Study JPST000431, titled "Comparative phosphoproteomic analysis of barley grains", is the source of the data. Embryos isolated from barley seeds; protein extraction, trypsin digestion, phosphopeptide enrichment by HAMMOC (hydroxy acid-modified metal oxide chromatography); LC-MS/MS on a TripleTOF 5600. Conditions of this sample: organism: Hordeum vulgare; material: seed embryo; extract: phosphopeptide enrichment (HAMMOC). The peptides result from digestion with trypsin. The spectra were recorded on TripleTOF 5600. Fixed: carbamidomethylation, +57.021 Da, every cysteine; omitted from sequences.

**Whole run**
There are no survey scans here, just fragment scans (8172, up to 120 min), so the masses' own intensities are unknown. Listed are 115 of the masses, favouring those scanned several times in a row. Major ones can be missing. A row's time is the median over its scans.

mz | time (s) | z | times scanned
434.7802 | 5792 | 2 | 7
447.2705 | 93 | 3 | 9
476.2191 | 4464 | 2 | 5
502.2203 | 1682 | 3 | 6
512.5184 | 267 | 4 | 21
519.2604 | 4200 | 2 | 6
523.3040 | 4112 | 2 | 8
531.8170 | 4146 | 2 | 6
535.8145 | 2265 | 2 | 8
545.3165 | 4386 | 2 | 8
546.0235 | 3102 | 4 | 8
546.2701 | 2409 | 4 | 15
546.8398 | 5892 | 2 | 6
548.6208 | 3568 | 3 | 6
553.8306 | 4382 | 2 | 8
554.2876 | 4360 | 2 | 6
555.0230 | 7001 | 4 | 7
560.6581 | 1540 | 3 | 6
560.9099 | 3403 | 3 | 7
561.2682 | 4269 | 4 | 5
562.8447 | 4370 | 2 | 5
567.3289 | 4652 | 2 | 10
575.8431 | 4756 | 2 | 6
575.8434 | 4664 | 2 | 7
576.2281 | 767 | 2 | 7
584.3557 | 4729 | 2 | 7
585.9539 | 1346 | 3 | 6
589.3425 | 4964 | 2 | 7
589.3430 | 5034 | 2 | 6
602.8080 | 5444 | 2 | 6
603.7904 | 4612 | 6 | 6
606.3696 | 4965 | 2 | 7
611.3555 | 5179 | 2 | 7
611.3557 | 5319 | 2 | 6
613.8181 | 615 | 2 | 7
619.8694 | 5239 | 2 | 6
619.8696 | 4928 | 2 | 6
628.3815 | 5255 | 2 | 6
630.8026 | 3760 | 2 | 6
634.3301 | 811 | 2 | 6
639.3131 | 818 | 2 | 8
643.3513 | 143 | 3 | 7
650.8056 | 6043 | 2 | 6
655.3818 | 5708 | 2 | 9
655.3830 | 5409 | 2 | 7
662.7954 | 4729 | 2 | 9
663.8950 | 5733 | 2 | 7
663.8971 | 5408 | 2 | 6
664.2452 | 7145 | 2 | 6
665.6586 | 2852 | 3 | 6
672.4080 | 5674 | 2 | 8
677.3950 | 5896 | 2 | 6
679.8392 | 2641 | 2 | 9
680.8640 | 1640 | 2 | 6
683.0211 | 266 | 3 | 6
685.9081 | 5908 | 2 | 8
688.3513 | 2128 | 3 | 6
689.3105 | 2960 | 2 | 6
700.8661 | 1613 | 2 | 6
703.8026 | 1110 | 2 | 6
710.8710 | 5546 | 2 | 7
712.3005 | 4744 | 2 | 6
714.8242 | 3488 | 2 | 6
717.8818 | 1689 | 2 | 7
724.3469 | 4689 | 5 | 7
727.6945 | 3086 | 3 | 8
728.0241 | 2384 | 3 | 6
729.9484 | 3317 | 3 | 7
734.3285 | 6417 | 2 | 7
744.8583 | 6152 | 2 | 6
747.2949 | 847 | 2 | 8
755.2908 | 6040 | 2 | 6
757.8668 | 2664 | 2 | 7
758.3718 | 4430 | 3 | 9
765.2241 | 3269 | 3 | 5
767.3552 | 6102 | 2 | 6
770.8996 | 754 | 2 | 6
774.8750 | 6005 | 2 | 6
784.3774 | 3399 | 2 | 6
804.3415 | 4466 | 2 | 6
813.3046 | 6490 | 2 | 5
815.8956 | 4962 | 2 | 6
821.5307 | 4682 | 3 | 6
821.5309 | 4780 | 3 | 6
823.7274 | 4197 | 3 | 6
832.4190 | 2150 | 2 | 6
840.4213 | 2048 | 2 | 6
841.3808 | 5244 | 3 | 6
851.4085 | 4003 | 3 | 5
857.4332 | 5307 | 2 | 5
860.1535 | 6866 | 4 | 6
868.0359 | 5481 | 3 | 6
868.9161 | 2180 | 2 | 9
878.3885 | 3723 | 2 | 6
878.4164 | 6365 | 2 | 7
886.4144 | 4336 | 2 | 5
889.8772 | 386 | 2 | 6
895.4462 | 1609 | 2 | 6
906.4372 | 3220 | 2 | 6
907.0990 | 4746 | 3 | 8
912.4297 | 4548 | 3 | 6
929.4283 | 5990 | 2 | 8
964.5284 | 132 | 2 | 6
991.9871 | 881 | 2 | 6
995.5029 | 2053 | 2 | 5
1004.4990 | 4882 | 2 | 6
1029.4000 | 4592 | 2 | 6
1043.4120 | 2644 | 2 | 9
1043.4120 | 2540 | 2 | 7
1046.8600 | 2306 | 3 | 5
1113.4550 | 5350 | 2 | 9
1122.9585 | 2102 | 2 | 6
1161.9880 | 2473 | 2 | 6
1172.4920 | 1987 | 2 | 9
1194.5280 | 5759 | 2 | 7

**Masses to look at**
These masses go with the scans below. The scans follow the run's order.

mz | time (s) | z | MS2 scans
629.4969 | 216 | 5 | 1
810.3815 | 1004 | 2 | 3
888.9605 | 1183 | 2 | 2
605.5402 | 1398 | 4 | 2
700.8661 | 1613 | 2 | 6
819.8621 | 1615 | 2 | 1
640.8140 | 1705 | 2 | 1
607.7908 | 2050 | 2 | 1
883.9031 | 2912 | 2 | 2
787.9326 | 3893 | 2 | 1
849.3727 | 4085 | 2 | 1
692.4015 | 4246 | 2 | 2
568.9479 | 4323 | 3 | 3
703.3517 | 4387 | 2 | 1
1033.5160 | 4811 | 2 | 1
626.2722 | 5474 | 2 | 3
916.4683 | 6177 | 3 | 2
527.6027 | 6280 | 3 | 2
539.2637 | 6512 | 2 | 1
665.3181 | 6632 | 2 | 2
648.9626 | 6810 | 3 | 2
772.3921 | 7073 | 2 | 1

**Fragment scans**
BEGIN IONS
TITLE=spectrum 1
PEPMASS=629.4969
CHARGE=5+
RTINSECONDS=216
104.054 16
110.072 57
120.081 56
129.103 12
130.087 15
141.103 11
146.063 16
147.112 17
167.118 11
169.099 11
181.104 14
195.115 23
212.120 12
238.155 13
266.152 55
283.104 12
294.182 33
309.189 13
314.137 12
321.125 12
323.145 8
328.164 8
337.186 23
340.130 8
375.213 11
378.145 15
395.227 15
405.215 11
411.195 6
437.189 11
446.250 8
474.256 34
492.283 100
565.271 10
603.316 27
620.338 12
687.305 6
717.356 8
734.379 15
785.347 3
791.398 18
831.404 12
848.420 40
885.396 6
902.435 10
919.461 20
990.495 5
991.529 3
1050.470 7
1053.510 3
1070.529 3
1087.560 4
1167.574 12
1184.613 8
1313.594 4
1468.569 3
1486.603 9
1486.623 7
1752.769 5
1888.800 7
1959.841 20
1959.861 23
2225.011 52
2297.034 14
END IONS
Marked peaks:
  492.283 y4
  110.072 immonium H
  120.081 immonium F
  2225.011 b21
  848.420 y8
  294.182 y2
  603.316 y5-NH3
  337.186 internal APPA
  1959.861 b18
  919.461 y9
  791.398 y7
  147.112 y1
  146.063 a1
  104.054 immonium M
  130.087 y1-NH3
  378.145 b3
  734.379 y6
  395.227 y3
  831.404 y8-NH3
  1167.574 y12-NH3
  129.103 y1-H2O
  321.125 b2
  620.338 y5
  437.189 internal HGQN
  902.435 y9-NH3
  1184.613 y12
  717.356 y6-NH3
  323.145 internal HGQ
  1486.623 b13
  1888.800 b17
  990.495 y10
  1087.560 y11
  1070.529 y11-NH3
ID: [Acetyl]-MFGFGHHGHHGQNPPAHAPPAAGGNQPTFK
How sure: very high
Alternative assignments: n/a

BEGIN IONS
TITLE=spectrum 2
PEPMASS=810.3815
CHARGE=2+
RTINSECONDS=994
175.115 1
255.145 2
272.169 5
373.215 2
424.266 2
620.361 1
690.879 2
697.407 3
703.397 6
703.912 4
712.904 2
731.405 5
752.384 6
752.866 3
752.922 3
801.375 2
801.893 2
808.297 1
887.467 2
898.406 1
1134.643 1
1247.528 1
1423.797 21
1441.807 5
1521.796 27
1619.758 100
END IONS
Marked peaks:
  272.169 y2
  731.405 y7
  801.375 precursor-H2O^2+
  373.215 y3
  424.266 b4-H3PO4
  255.145 y2-NH3
  175.115 y1
  898.406 y8
  1247.528 b11
ID: ALT[Phospho]RLSS[Phospho]SSALTPR
How sure: very low
Alternative assignments: ALTRLS[Phospho]S[Phospho]SSALTPR [very low]; ALT[Phospho]RLS[Phospho]SSSALTPR [very low]; ALT[Phospho]RLSSSS[Phospho]ALTPR [very low]

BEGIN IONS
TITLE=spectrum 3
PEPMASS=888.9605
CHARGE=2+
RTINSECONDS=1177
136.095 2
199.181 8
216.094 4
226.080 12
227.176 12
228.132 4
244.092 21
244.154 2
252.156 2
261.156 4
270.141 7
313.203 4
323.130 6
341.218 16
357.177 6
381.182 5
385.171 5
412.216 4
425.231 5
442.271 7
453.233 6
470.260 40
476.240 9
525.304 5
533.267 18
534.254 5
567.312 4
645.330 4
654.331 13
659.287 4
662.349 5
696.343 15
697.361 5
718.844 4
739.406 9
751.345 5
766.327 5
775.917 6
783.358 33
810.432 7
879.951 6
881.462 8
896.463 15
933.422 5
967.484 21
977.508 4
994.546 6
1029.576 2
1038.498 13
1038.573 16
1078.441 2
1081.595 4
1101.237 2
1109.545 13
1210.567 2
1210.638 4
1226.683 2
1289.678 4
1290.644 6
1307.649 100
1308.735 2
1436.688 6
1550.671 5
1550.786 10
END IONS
Marked peaks:
  1307.649 y13
  470.260 b4
  783.358 y7
  967.484 y9
  244.092 internal NE
  533.267 y5
  341.218 b3
  896.463 y8
  696.343 y6
  654.331 y13^2+
  1109.545 y11
  226.080 internal NE-H2O
  227.176 b2
  739.406 b7
  476.240 y4
  199.181 a2
  881.462 b9
  810.432 b8
  994.546 b10
  357.177 internal INE
  453.233 b4-NH3
  879.951 precursor-H2O^2+
  1290.644 y13-NH3
  1436.688 y14
  525.304 internal PTAAAL
  766.327 y7-NH3
  228.132 internal IN
  261.156 y2
  412.216 internal PTAAA
  567.312 b5
  645.330 y13-H2O^2+
  718.844 y14^2+
  1081.595 b11
ID: IINEPTAAALSYGTNNK
How sure: very high
Alternative assignments: n/a

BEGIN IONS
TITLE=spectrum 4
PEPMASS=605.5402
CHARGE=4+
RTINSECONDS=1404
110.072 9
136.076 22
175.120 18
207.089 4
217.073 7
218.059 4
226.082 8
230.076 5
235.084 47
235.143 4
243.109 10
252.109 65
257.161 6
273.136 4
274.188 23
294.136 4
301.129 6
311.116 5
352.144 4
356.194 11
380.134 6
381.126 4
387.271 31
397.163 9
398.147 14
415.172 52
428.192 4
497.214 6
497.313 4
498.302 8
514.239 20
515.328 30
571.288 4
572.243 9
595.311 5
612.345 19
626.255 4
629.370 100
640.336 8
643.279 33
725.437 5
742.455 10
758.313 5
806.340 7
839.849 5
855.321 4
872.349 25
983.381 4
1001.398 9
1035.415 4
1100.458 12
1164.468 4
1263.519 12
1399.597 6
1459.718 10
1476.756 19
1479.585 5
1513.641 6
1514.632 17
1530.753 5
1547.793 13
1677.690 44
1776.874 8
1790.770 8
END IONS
Marked peaks:
  629.370 y5
  252.109 b2
  415.172 b3
  235.084 b2-NH3
  1677.690 b15
  643.279 b5
  387.271 y3
  515.328 y4
  872.349 b8
  274.188 y2
  136.076 immonium Y
  514.239 b4
  1476.756 y12
  612.345 y5-NH3
  175.120 y1
  1514.632 b14
  398.147 b3-NH3
  1547.793 y13
  356.194 internal INQ
  243.109 internal NQ
  1459.718 y12-NH3
  742.455 y6
  397.163 b3-H2O
  110.072 immonium H
  498.302 y4-NH3
  1790.770 b16
  1776.874 y16
  497.214 b4-NH3
  1399.597 b13
  257.161 y2-NH3
  301.129 internal HY
  1530.753 y13-NH3
  725.437 y6-NH3
  230.076 internal GGD
  273.136 internal HY-CO
  855.321 b8-NH3
  983.381 b10-NH3
  626.255 b5-NH3
ID: NHYVEGGDAGNREDYINQLVR
How sure: very high
Alternative assignments: n/a

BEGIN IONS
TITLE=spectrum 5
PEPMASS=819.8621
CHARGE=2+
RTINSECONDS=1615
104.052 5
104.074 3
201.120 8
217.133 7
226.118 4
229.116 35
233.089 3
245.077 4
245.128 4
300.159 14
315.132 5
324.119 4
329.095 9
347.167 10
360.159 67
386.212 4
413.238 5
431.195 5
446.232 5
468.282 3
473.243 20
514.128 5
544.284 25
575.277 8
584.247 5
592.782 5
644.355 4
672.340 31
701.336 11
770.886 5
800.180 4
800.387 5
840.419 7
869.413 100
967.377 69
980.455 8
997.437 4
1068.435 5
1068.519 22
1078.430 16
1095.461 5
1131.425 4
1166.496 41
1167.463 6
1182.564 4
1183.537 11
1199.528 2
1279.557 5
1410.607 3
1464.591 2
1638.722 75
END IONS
Marked peaks:
  869.413 y9-H3PO4
  1638.722 precursor
  967.377 y9
  360.159 b3
  1166.496 y11
  229.116 b2
  672.340 b6
  544.284 b5
  1068.519 y11-H3PO4
  473.243 b4
  1078.430 y10-NH3
  347.167 y3
  201.120 a2
  575.277 y5
  840.419 b8
  104.052 immonium M
  1279.557 y12
  770.886 precursor-H3PO4^2+
  446.232 y4
  1095.461 y10
  226.118 internal QP
  1410.607 y13
  1464.591 b14
ID: DLMIAQPAGS[Phospho]EVGDR
How sure: very high
Alternative assignments: n/a

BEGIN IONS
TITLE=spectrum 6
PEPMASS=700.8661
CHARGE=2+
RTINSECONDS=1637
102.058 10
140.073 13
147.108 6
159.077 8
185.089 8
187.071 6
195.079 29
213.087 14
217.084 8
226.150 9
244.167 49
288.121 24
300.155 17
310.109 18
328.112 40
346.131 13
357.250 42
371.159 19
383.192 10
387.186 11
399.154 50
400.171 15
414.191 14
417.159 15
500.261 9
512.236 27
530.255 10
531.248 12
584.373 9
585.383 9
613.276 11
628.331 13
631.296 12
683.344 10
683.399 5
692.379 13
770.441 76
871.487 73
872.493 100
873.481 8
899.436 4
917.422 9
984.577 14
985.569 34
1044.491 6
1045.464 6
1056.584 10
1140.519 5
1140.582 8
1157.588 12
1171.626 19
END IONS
Marked peaks:
  770.441 y7
  871.487 y8
  399.154 b4-H2O
  244.167 y2
  357.250 y3
  328.112 b3-H2O
  512.236 b5-H2O
  288.121 internal TDA
  300.155 internal DAL
  417.159 b4
  213.087 b2-H2O
  984.577 y9
  346.131 b3
  1157.588 b11
  631.296 b6
  613.276 b6-H2O
  530.255 b5
  584.373 y5
  159.077 internal TG
  217.084 internal TD
  187.071 internal DA
  1044.491 b10
  1140.519 b11-NH3
ID: ETDALTGEVQLPK
How sure: very high
Alternative assignments: n/a

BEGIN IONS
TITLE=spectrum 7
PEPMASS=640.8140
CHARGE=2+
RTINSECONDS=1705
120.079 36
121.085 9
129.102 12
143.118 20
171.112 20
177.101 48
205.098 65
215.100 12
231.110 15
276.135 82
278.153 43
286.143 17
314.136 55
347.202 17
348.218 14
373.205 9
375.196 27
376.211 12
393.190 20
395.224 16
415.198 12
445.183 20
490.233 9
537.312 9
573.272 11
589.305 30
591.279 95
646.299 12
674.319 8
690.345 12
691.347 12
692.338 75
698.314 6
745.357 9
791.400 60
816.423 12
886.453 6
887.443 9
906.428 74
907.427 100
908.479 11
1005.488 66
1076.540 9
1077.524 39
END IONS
Marked peaks:
  591.279 y5
  276.135 b3
  692.338 y6
  906.428 y8
  1005.488 y9
  205.098 b2
  791.400 y7
  314.136 internal PTD
  177.101 a2
  278.153 y2
  120.079 immonium F
  589.305 b6
  375.196 b4
  143.118 internal AV-CO
  171.112 internal AV
  286.143 internal AVD
  129.102 y1-H2O
  690.345 b7
  573.272 y5-H2O
  490.233 b5
  1076.540 y10
  674.319 y6-H2O
ID: GFAVDVTPTDMK
How sure: very high
Alternative assignments: n/a

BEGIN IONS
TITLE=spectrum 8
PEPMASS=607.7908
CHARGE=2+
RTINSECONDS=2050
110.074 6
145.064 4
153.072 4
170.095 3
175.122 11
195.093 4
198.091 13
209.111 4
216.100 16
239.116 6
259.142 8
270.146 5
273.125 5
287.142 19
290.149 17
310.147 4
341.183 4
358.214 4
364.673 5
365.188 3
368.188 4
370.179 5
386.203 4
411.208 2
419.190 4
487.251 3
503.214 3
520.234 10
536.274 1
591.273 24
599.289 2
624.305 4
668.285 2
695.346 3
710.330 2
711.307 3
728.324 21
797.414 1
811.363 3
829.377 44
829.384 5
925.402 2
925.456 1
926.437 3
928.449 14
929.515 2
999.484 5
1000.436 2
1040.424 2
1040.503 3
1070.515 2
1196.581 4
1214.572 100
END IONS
Marked peaks:
  1214.572 precursor
  829.377 y7
  591.273 y5
  728.324 y6
  290.149 y2
  216.100 b3
  928.449 y8
  198.091 b3-H2O
  175.122 y1
  520.234 y4
  110.074 immonium H
  239.116 internal TH
  364.673 y6^2+
  999.484 y9
  273.125 y2-NH3
  368.188 b5-H2O
  145.064 b2
  386.203 b5
  624.305 b7
  419.190 y3
  811.363 y7-H2O
  695.346 b8
  503.214 y4-NH3
  487.251 b6
  711.307 y6-NH3
  1070.515 y10
  710.330 y6-H2O
  599.289 precursor-NH3^2+
ID: GSAAVTHATEDR
How sure: very high
Alternative assignments: n/a

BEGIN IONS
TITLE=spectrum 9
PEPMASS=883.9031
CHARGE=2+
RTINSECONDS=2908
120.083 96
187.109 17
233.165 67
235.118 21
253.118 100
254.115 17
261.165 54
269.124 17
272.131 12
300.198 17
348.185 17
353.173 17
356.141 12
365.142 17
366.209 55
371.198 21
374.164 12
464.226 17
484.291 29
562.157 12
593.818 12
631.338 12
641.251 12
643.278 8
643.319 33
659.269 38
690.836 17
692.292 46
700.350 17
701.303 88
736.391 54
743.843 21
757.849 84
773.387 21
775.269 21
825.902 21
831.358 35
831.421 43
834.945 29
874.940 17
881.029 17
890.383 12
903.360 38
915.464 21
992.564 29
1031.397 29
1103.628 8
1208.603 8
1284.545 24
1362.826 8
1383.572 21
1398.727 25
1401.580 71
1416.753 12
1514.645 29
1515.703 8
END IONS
Marked peaks:
  253.118 y2
  120.083 immonium F
  701.303 b14^2+
  757.849 b15^2+
  1401.580 b14
  366.209 y3
  736.391 y7
  692.292 b14-H2O^2+
  903.360 b9
  1284.545 b13-H2O
  775.269 b8
  1383.572 b14-H2O
  187.109 internal SV
  269.124 b4-H2O
  348.185 y3-H2O
  374.164 b5
ID: AGASSSS[Phospho]FKQPSSVIFS
How sure: low
Alternative assignments: AGASSS[Phospho]SFKQPSSVIFS [very low]; AGAS[Phospho]SSSFKQPSSVIFS [very low]; AGASS[Phospho]SSFKQPSSVIFS [very low]

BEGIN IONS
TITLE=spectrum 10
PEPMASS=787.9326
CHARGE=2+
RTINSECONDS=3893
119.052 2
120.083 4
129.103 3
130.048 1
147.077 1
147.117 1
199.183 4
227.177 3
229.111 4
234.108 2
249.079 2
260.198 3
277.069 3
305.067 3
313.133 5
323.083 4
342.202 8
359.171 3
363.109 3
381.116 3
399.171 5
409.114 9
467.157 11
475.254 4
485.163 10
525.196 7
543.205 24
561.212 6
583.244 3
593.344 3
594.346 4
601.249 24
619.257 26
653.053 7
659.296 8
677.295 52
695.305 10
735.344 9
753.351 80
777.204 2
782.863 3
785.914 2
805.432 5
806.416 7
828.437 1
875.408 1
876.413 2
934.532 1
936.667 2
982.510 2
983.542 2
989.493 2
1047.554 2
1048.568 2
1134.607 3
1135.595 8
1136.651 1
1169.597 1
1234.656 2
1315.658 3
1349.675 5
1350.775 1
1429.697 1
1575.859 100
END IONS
Marked peaks:
  342.202 b3
  805.432 y6
  120.083 immonium F
  199.183 a2
  227.177 b2
  593.344 y4
  1315.658 b11
  129.103 y1-H2O
  1134.607 y9
  260.198 y2
  982.510 b9
  1047.554 y8
ID: LIDVSNKPDWFLK
How sure: high
Alternative assignments: n/a

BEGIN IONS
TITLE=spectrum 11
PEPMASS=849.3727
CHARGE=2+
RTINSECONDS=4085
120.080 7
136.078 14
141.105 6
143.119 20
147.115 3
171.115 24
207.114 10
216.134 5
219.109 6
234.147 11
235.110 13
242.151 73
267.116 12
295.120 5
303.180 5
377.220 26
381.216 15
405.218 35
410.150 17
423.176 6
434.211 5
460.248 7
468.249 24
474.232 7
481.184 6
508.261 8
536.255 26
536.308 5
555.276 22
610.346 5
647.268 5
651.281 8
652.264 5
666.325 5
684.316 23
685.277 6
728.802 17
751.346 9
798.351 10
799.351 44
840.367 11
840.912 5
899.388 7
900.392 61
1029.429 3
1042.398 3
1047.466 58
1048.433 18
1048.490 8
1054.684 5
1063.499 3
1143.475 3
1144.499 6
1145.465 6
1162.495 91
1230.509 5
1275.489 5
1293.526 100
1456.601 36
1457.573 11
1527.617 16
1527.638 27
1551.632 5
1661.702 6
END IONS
Marked peaks:
  1293.526 y11
  1162.495 y10
  242.151 b3
  900.392 y8
  1047.466 y9
  799.351 y7
  1456.601 y12
  405.218 b4
  1527.638 y13
  377.220 a4
  536.255 b5
  171.115 b2
  468.249 y4
  684.316 y6
  555.276 y5
  143.119 a2
  728.802 y12^2+
  381.216 y3
  136.078 immonium Y
  235.110 internal AY
  840.367 precursor-H2O^2+
  234.147 y2
  207.114 internal AY-CO
  798.351 b7
  651.281 b6
  508.261 a5
  899.388 b8
  120.080 immonium F
  1144.499 y10-H2O
  1145.465 y10-NH3
  1230.509 b11
  216.134 y2-H2O
  647.268 y11^2+
  1551.632 b14
  147.115 y1
  1143.475 b10
ID: GIAYMDFTDESSFSK
How sure: very high
Alternative assignments: n/a

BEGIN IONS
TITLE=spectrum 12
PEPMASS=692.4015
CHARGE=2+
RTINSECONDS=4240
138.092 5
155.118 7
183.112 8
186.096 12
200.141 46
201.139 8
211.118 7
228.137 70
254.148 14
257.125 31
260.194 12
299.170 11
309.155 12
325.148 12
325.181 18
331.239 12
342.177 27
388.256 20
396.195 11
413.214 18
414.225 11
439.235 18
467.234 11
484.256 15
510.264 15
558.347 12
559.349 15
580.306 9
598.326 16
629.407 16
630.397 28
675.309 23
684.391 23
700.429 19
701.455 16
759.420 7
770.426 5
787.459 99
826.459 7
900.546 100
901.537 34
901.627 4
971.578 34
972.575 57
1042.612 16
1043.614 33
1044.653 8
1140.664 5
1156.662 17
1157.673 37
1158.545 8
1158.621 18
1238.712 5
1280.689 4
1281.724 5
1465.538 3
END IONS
Marked peaks:
  900.546 y10
  787.459 y9
  228.137 b2
  200.141 a2
  971.578 y11
  257.125 internal NAA
  342.177 b3
  388.256 y4
  700.429 y8
  413.214 b4
  1156.662 y13
  629.407 y7
  1042.612 y12
  484.256 b5
  260.194 y2
  325.148 b3-NH3
  331.239 y3
  467.234 b5-NH3
  396.195 b4-NH3
  299.170 internal LNA
  580.306 b6-NH3
  770.426 y9-NH3
ID: NLNAALSAAGLGAIK
How sure: very high
Alternative assignments: n/a

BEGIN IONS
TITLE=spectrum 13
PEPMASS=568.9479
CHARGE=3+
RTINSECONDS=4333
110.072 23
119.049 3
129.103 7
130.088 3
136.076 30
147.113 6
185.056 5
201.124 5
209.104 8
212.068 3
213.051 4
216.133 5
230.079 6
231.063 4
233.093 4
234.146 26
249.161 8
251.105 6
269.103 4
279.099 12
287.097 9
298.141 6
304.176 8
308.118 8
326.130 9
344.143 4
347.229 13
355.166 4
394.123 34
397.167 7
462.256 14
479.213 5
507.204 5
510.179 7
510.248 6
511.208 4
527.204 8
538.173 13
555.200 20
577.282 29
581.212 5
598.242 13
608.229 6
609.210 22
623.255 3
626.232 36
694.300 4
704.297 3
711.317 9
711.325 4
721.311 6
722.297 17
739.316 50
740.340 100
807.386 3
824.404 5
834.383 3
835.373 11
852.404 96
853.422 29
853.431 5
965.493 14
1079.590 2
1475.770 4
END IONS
Marked peaks:
  740.340 y6
  852.404 b8
  739.316 b7
  626.232 b6
  394.123 internal YDD
  136.076 immonium Y
  577.282 y5
  234.146 y2
  110.072 immonium H
  609.210 b6-NH3
  555.200 b5
  722.297 b7-NH3
  462.256 y4
  965.493 b9
  598.242 a6
  347.229 y3
  538.173 b5-NH3
  279.099 internal YD
  835.373 b8-NH3
  287.097 b3
  326.130 internal GMH
  209.104 internal HA
  527.204 a5
  129.103 y1-H2O
  397.167 internal GMHA
  230.079 b2
  721.311 b7-H2O
  147.113 y1
  608.229 b6-H2O
  824.404 a8
  853.431 y7
  201.124 internal LS
  216.133 y2-H2O
  344.143 internal DDL
  1475.770 y13
  711.325 a7
  231.063 internal DD
  213.051 b2-NH3
  212.068 b2-H2O
  130.088 y1-NH3
  834.383 b8-H2O
  1079.590 y9
ID: DNGMHALIIYDDLSK
How sure: very high
Alternative assignments: n/a

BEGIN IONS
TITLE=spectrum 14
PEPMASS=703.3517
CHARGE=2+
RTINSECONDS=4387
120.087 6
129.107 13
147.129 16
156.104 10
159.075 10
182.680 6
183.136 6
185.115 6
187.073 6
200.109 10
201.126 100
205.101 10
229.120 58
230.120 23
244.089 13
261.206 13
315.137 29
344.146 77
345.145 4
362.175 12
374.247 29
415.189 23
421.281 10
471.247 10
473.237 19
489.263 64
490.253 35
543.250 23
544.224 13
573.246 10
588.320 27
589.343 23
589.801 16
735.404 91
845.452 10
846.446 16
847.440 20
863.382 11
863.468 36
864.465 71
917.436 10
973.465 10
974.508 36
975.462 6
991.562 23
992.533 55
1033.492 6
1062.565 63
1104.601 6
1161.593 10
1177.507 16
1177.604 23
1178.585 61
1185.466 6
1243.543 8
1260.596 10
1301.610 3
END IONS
Marked peaks:
  201.126 a2
  735.404 y6
  344.146 b3
  489.263 y4
  1062.565 y9
  229.120 b2
  974.508 y8-NH3
  863.468 y7
  374.247 y3
  1177.604 y10
  415.189 b4
  543.250 b5
  846.446 y7-NH3
  362.175 internal FVD
  471.247 y4-H2O
  845.452 y7-H2O
  917.436 b8
  187.073 internal DA
ID: DIDAQQFVDNLK
How sure: very high
Alternative assignments: n/a

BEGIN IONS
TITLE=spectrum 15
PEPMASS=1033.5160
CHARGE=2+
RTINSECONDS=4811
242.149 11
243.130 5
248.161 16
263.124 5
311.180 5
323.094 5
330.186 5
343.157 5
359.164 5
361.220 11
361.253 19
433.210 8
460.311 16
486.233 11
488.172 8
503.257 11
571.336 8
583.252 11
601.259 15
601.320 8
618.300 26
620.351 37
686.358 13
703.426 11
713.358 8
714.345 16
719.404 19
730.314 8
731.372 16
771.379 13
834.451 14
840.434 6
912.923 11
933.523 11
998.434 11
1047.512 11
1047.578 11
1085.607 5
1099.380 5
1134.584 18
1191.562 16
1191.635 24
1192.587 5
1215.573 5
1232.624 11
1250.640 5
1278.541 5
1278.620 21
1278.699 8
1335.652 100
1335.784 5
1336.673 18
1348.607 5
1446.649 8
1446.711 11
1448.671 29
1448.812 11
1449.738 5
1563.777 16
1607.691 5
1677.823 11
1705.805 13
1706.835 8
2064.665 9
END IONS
Marked peaks:
  1335.652 y13
  620.351 y5
  618.300 b6
  1278.620 y12
  719.404 y6
  1134.584 y10
  714.345 b7-NH3
  731.372 b7
  248.161 y2
  460.311 y4
  1563.777 y15
  601.259 b6-NH3
  834.451 y7
  771.379 b8-NH3
  1705.805 b17
  1446.711 b15
  1677.823 y16
  242.149 b3
  486.233 b5-NH3
  503.257 b5
  933.523 y8
  713.358 b7-H2O
  1215.573 b13-NH3
ID: AGIFNDLGSGSNVDVCVITK
How sure: very high
Alternative assignments: n/a

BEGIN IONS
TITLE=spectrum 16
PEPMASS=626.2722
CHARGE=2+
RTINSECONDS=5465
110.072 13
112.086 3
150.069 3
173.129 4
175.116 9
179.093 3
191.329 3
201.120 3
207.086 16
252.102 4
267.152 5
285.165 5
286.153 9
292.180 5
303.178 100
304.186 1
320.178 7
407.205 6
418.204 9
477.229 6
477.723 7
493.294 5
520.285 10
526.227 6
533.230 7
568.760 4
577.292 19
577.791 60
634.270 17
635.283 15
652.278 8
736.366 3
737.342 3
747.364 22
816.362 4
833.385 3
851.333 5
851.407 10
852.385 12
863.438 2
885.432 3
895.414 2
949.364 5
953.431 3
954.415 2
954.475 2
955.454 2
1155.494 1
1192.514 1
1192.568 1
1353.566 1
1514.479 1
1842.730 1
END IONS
Marked peaks:
  303.178 y2
  747.364 y6
  577.292 precursor-H3PO4^2+
  634.270 y5
  110.072 immonium H
  520.285 b5-H3PO4
  175.116 y1
  286.153 y2-NH3
  418.204 y3
  533.230 y4
  407.205 b4-H3PO4
  477.229 y8-H3PO4^2+
  285.165 y2-H2O
  949.364 b8
  173.129 a2
  112.086 immonium R-NH3
  201.120 b2
  736.366 b7-H3PO4
  953.431 y8-H3PO4
ID: SLS[Phospho]HLTDDQR
How sure: high
Alternative assignments: n/a

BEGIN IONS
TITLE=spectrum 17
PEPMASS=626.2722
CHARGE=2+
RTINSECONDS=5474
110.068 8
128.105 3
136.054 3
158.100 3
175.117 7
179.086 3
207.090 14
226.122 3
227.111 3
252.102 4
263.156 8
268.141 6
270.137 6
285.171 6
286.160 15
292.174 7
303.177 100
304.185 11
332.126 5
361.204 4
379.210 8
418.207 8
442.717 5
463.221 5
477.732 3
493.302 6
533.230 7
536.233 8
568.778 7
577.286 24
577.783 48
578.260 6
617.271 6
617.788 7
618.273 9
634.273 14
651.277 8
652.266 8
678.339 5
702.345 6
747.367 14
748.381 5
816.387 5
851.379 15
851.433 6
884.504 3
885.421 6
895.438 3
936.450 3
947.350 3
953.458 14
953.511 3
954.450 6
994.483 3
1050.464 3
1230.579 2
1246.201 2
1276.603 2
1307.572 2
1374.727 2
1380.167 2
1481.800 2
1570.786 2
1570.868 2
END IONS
The same precursor as scan 16 and at about the same time. The peaks in common include that scan's y1, y2, y3, y4, y5 and y6.
Marked peaks:
  303.177 y2
  577.286 precursor-H3PO4^2+
  851.379 b8-H3PO4
  634.273 y5
  747.367 y6
  953.458 y8-H3PO4
  618.273 b5
  110.068 immonium H
  418.207 y3
  175.117 y1
  533.230 y4
  617.271 precursor-H2O^2+
  442.717 y7^2+
ID: SLS[Phospho]HLTDDQR
How sure: moderate
Alternative assignments: S[Phospho]LSHLTDDQR [very low]

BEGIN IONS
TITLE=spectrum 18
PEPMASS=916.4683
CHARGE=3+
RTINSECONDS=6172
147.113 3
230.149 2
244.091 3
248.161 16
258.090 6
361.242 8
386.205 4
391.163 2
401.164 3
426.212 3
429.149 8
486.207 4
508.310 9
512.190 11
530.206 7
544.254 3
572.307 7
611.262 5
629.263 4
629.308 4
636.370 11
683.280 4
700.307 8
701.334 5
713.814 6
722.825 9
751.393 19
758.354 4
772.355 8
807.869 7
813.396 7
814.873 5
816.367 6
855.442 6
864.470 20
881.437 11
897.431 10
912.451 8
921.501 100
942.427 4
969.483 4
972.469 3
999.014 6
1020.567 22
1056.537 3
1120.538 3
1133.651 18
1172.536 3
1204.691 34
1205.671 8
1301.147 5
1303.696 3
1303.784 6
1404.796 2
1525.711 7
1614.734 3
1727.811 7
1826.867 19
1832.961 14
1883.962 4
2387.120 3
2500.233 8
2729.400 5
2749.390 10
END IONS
Marked peaks:
  921.501 y8
  1204.691 y11
  1020.567 y9
  864.470 y7
  751.393 y6
  1826.867 b17
  1133.651 y10
  248.161 y2
  1832.961 y17
  636.370 y5
  897.431 b8-H2O
  722.825 b13^2+
  508.310 y4
  772.355 b14^2+
  2500.233 b23
  361.242 y3
  572.307 b5
  1525.711 b14-H2O
  1727.811 b16
  807.869 b15^2+
  816.367 b7
  713.814 b13-H2O^2+
  1303.784 y12
  258.090 internal PC
  999.014 b19^2+
  701.334 b6
  1301.147 b24^2+
  386.205 b3
  1120.538 b21^2+
  1056.537 b20^2+
  1172.536 b10
  2387.120 b22
  147.113 y1
  1614.734 b15
  244.091 internal DQ
  230.149 y2-H2O
  391.163 internal DQF
  1404.796 y13
ID: KQESVEDVPCGNTVALVGLDQFITK
How sure: very high
Alternative assignments: n/a

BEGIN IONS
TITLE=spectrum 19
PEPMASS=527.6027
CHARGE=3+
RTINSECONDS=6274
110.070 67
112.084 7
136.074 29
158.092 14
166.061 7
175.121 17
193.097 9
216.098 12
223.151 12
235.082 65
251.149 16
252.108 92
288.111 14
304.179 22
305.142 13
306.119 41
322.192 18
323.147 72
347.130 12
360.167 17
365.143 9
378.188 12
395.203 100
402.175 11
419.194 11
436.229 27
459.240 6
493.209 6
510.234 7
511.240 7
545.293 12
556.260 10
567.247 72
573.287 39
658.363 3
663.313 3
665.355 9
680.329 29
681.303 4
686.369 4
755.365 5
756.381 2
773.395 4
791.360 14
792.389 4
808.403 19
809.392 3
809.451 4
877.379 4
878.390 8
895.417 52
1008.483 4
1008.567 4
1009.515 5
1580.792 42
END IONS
Marked peaks:
  395.203 y3
  252.108 b2
  323.147 b3
  567.247 y5
  110.070 immonium H
  235.082 b2-NH3
  895.417 y8
  1580.792 precursor
  306.119 b3-NH3
  573.287 b5
  136.074 immonium Y
  680.329 y6
  436.229 b4
  808.403 y7
  175.121 y1
  251.149 internal IH
  791.360 y7-NH3
  158.092 y1-NH3
  305.142 b3-H2O
  545.293 a5
  216.098 internal SQ
  556.260 b5-NH3
  665.355 y12^2+
  878.390 y8-NH3
  510.234 y4
  493.209 y4-NH3
  686.369 b6
  773.395 b7
  663.313 y6-NH3
  756.381 b7-NH3
ID: NHAIHISQIGDGYR
How sure: very high
Alternative assignments: n/a

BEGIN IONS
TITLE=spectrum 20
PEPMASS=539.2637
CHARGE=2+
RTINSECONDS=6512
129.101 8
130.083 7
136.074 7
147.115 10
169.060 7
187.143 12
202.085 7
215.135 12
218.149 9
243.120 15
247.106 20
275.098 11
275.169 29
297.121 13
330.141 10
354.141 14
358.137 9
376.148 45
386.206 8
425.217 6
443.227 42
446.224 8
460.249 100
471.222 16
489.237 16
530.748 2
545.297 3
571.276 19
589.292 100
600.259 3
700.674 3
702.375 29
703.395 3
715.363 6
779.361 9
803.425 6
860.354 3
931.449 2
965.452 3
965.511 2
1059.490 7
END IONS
Marked peaks:
  589.292 y6
  460.249 y5
  376.148 b3
  443.227 y5-NH3
  702.375 y7
  275.169 y3
  247.106 a2
  571.276 y6-H2O
  471.222 b4-H2O
  489.237 b4
  275.098 b2
  147.115 y1
  218.149 y2
  358.137 b3-H2O
  386.206 y4-NH3
  129.101 y1-H2O
  136.074 immonium Y
  803.425 y8
  600.259 b5-H2O
  530.748 precursor-NH3^2+
ID: [Gln->pyro-Glu]-QYTLEGQGAK
How sure: very high
Alternative assignments: n/a

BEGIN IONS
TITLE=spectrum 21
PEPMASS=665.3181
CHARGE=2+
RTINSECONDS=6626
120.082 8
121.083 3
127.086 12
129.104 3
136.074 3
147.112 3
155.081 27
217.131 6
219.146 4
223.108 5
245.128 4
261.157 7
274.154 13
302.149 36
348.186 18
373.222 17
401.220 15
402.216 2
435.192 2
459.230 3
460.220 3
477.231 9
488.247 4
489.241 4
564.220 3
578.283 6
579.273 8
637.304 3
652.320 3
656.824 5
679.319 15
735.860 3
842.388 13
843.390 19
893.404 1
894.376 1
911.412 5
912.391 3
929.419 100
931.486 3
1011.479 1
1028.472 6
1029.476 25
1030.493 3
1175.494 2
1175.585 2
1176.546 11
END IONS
Marked peaks:
  929.419 y9
  302.149 b3
  155.081 b2
  348.186 y4
  373.222 a4
  679.319 y7
  401.220 b4
  842.388 y8
  274.154 a3
  127.086 a2
  477.231 y5
  120.082 immonium F
  579.273 y11-H2O^2+
  261.157 y3
  578.283 y6
  217.131 internal PF-CO
  1028.472 y10
  911.412 y9-H2O
  245.128 internal PF
  488.247 b5
  147.112 y1
  912.391 y9-NH3
  136.074 immonium Y
  1011.479 y10-NH3
ID: GPFVSYTTESGGK
How sure: very high
Alternative assignments: n/a

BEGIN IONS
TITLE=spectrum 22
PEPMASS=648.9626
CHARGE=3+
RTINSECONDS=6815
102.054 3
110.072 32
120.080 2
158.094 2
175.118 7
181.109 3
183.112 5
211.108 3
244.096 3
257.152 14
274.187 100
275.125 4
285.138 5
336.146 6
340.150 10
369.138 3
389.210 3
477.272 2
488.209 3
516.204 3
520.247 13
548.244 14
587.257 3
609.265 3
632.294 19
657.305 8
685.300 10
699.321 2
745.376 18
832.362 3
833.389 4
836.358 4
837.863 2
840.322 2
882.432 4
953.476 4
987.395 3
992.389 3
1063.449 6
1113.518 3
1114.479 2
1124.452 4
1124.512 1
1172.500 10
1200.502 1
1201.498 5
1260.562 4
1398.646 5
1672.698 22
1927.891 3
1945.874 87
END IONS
Marked peaks:
  274.187 y2
  110.072 immonium H
  632.294 y5
  745.376 y6
  548.244 b5
  520.247 a5
  340.150 b3
  685.300 b6
  1172.500 a10
  657.305 b11^2+
  175.118 y1
  1063.449 b9
  183.112 a2
  882.432 y7
  836.358 b14^2+
  1260.562 y10
  275.125 internal HH
  953.476 y8
  389.210 y3
  211.108 b2
  992.389 b8
  832.362 b7
  516.204 internal HFCA
  1113.518 y9
  102.054 immonium E
  120.080 immonium F
  699.321 y11^2+
  158.094 y1-NH3
  1200.502 b10
ID: [Gln->pyro-Glu]-QVEAHHFCAHLNEDVR
How sure: very high
Alternative assignments: n/a

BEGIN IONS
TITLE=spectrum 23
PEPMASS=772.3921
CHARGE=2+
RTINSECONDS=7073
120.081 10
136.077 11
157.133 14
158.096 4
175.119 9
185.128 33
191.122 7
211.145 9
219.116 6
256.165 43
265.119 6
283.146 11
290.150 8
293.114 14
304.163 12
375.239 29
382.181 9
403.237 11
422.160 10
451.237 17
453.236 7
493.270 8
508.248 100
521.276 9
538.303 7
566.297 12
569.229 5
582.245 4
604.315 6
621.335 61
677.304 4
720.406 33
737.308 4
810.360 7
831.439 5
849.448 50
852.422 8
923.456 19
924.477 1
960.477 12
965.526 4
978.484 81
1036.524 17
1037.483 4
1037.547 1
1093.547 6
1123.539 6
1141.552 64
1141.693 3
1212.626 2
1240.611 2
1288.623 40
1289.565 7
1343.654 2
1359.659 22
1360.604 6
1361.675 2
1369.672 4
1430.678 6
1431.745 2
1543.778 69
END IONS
Marked peaks:
  508.248 y4
  978.484 y8
  1543.778 precursor
  1141.552 y9
  621.335 y5
  849.448 y7
  256.165 b3
  1288.623 y10
  720.406 y6
  185.128 b2
  375.239 a4
  1359.659 y11
  923.456 b8
  451.237 y3
  1036.524 b9
  157.133 a2
  293.114 internal YE
  304.163 y2
  566.297 b5
  960.477 y8-H2O
  136.077 immonium Y
  403.237 b4
  120.081 immonium F
  175.119 y1
  290.150 internal AAF
  538.303 a5
  1123.539 y9-H2O
  1093.547 b10
  265.119 internal YE-CO
  604.315 y5-NH3
  1430.678 y12
  831.439 y7-H2O
  1369.672 b12
  1240.611 b11
  1212.626 a11
ID: LAAFYEEVLGFER
How sure: very high
Alternative assignments: n/a

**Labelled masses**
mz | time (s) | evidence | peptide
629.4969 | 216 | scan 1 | [Acetyl]-MFGFGHHGHHGQNPPAHAPPAAGGNQPTFK
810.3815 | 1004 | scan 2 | ALT[Phospho]RLSS[Phospho]SSALTPR (only a guess)
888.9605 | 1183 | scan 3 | IINEPTAAALSYGTNNK
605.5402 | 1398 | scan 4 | NHYVEGGDAGNREDYINQLVR
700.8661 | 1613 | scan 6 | ETDALTGEVQLPK
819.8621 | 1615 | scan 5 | DLMIAQPAGS[Phospho]EVGDR
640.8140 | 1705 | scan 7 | GFAVDVTPTDMK
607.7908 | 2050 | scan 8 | GSAAVTHATEDR
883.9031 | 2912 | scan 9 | AGASSSS[Phospho]FKQPSSVIFS (site uncertain)
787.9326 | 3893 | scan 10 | LIDVSNKPDWFLK
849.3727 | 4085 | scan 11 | GIAYMDFTDESSFSK
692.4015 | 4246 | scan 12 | NLNAALSAAGLGAIK
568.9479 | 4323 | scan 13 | DNGMHALIIYDDLSK
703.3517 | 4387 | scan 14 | DIDAQQFVDNLK
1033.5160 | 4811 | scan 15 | AGIFNDLGSGSNVDVCVITK
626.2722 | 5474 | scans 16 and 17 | SLS[Phospho]HLTDDQR
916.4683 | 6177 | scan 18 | KQESVEDVPCGNTVALVGLDQFITK
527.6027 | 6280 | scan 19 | NHAIHISQIGDGYR
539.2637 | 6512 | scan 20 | [Gln->pyro-Glu]-QYTLEGQGAK
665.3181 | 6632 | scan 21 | GPFVSYTTESGGK
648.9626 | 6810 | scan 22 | [Gln->pyro-Glu]-QVEAHHFCAHLNEDVR
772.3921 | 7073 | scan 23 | LAAFYEEVLGFER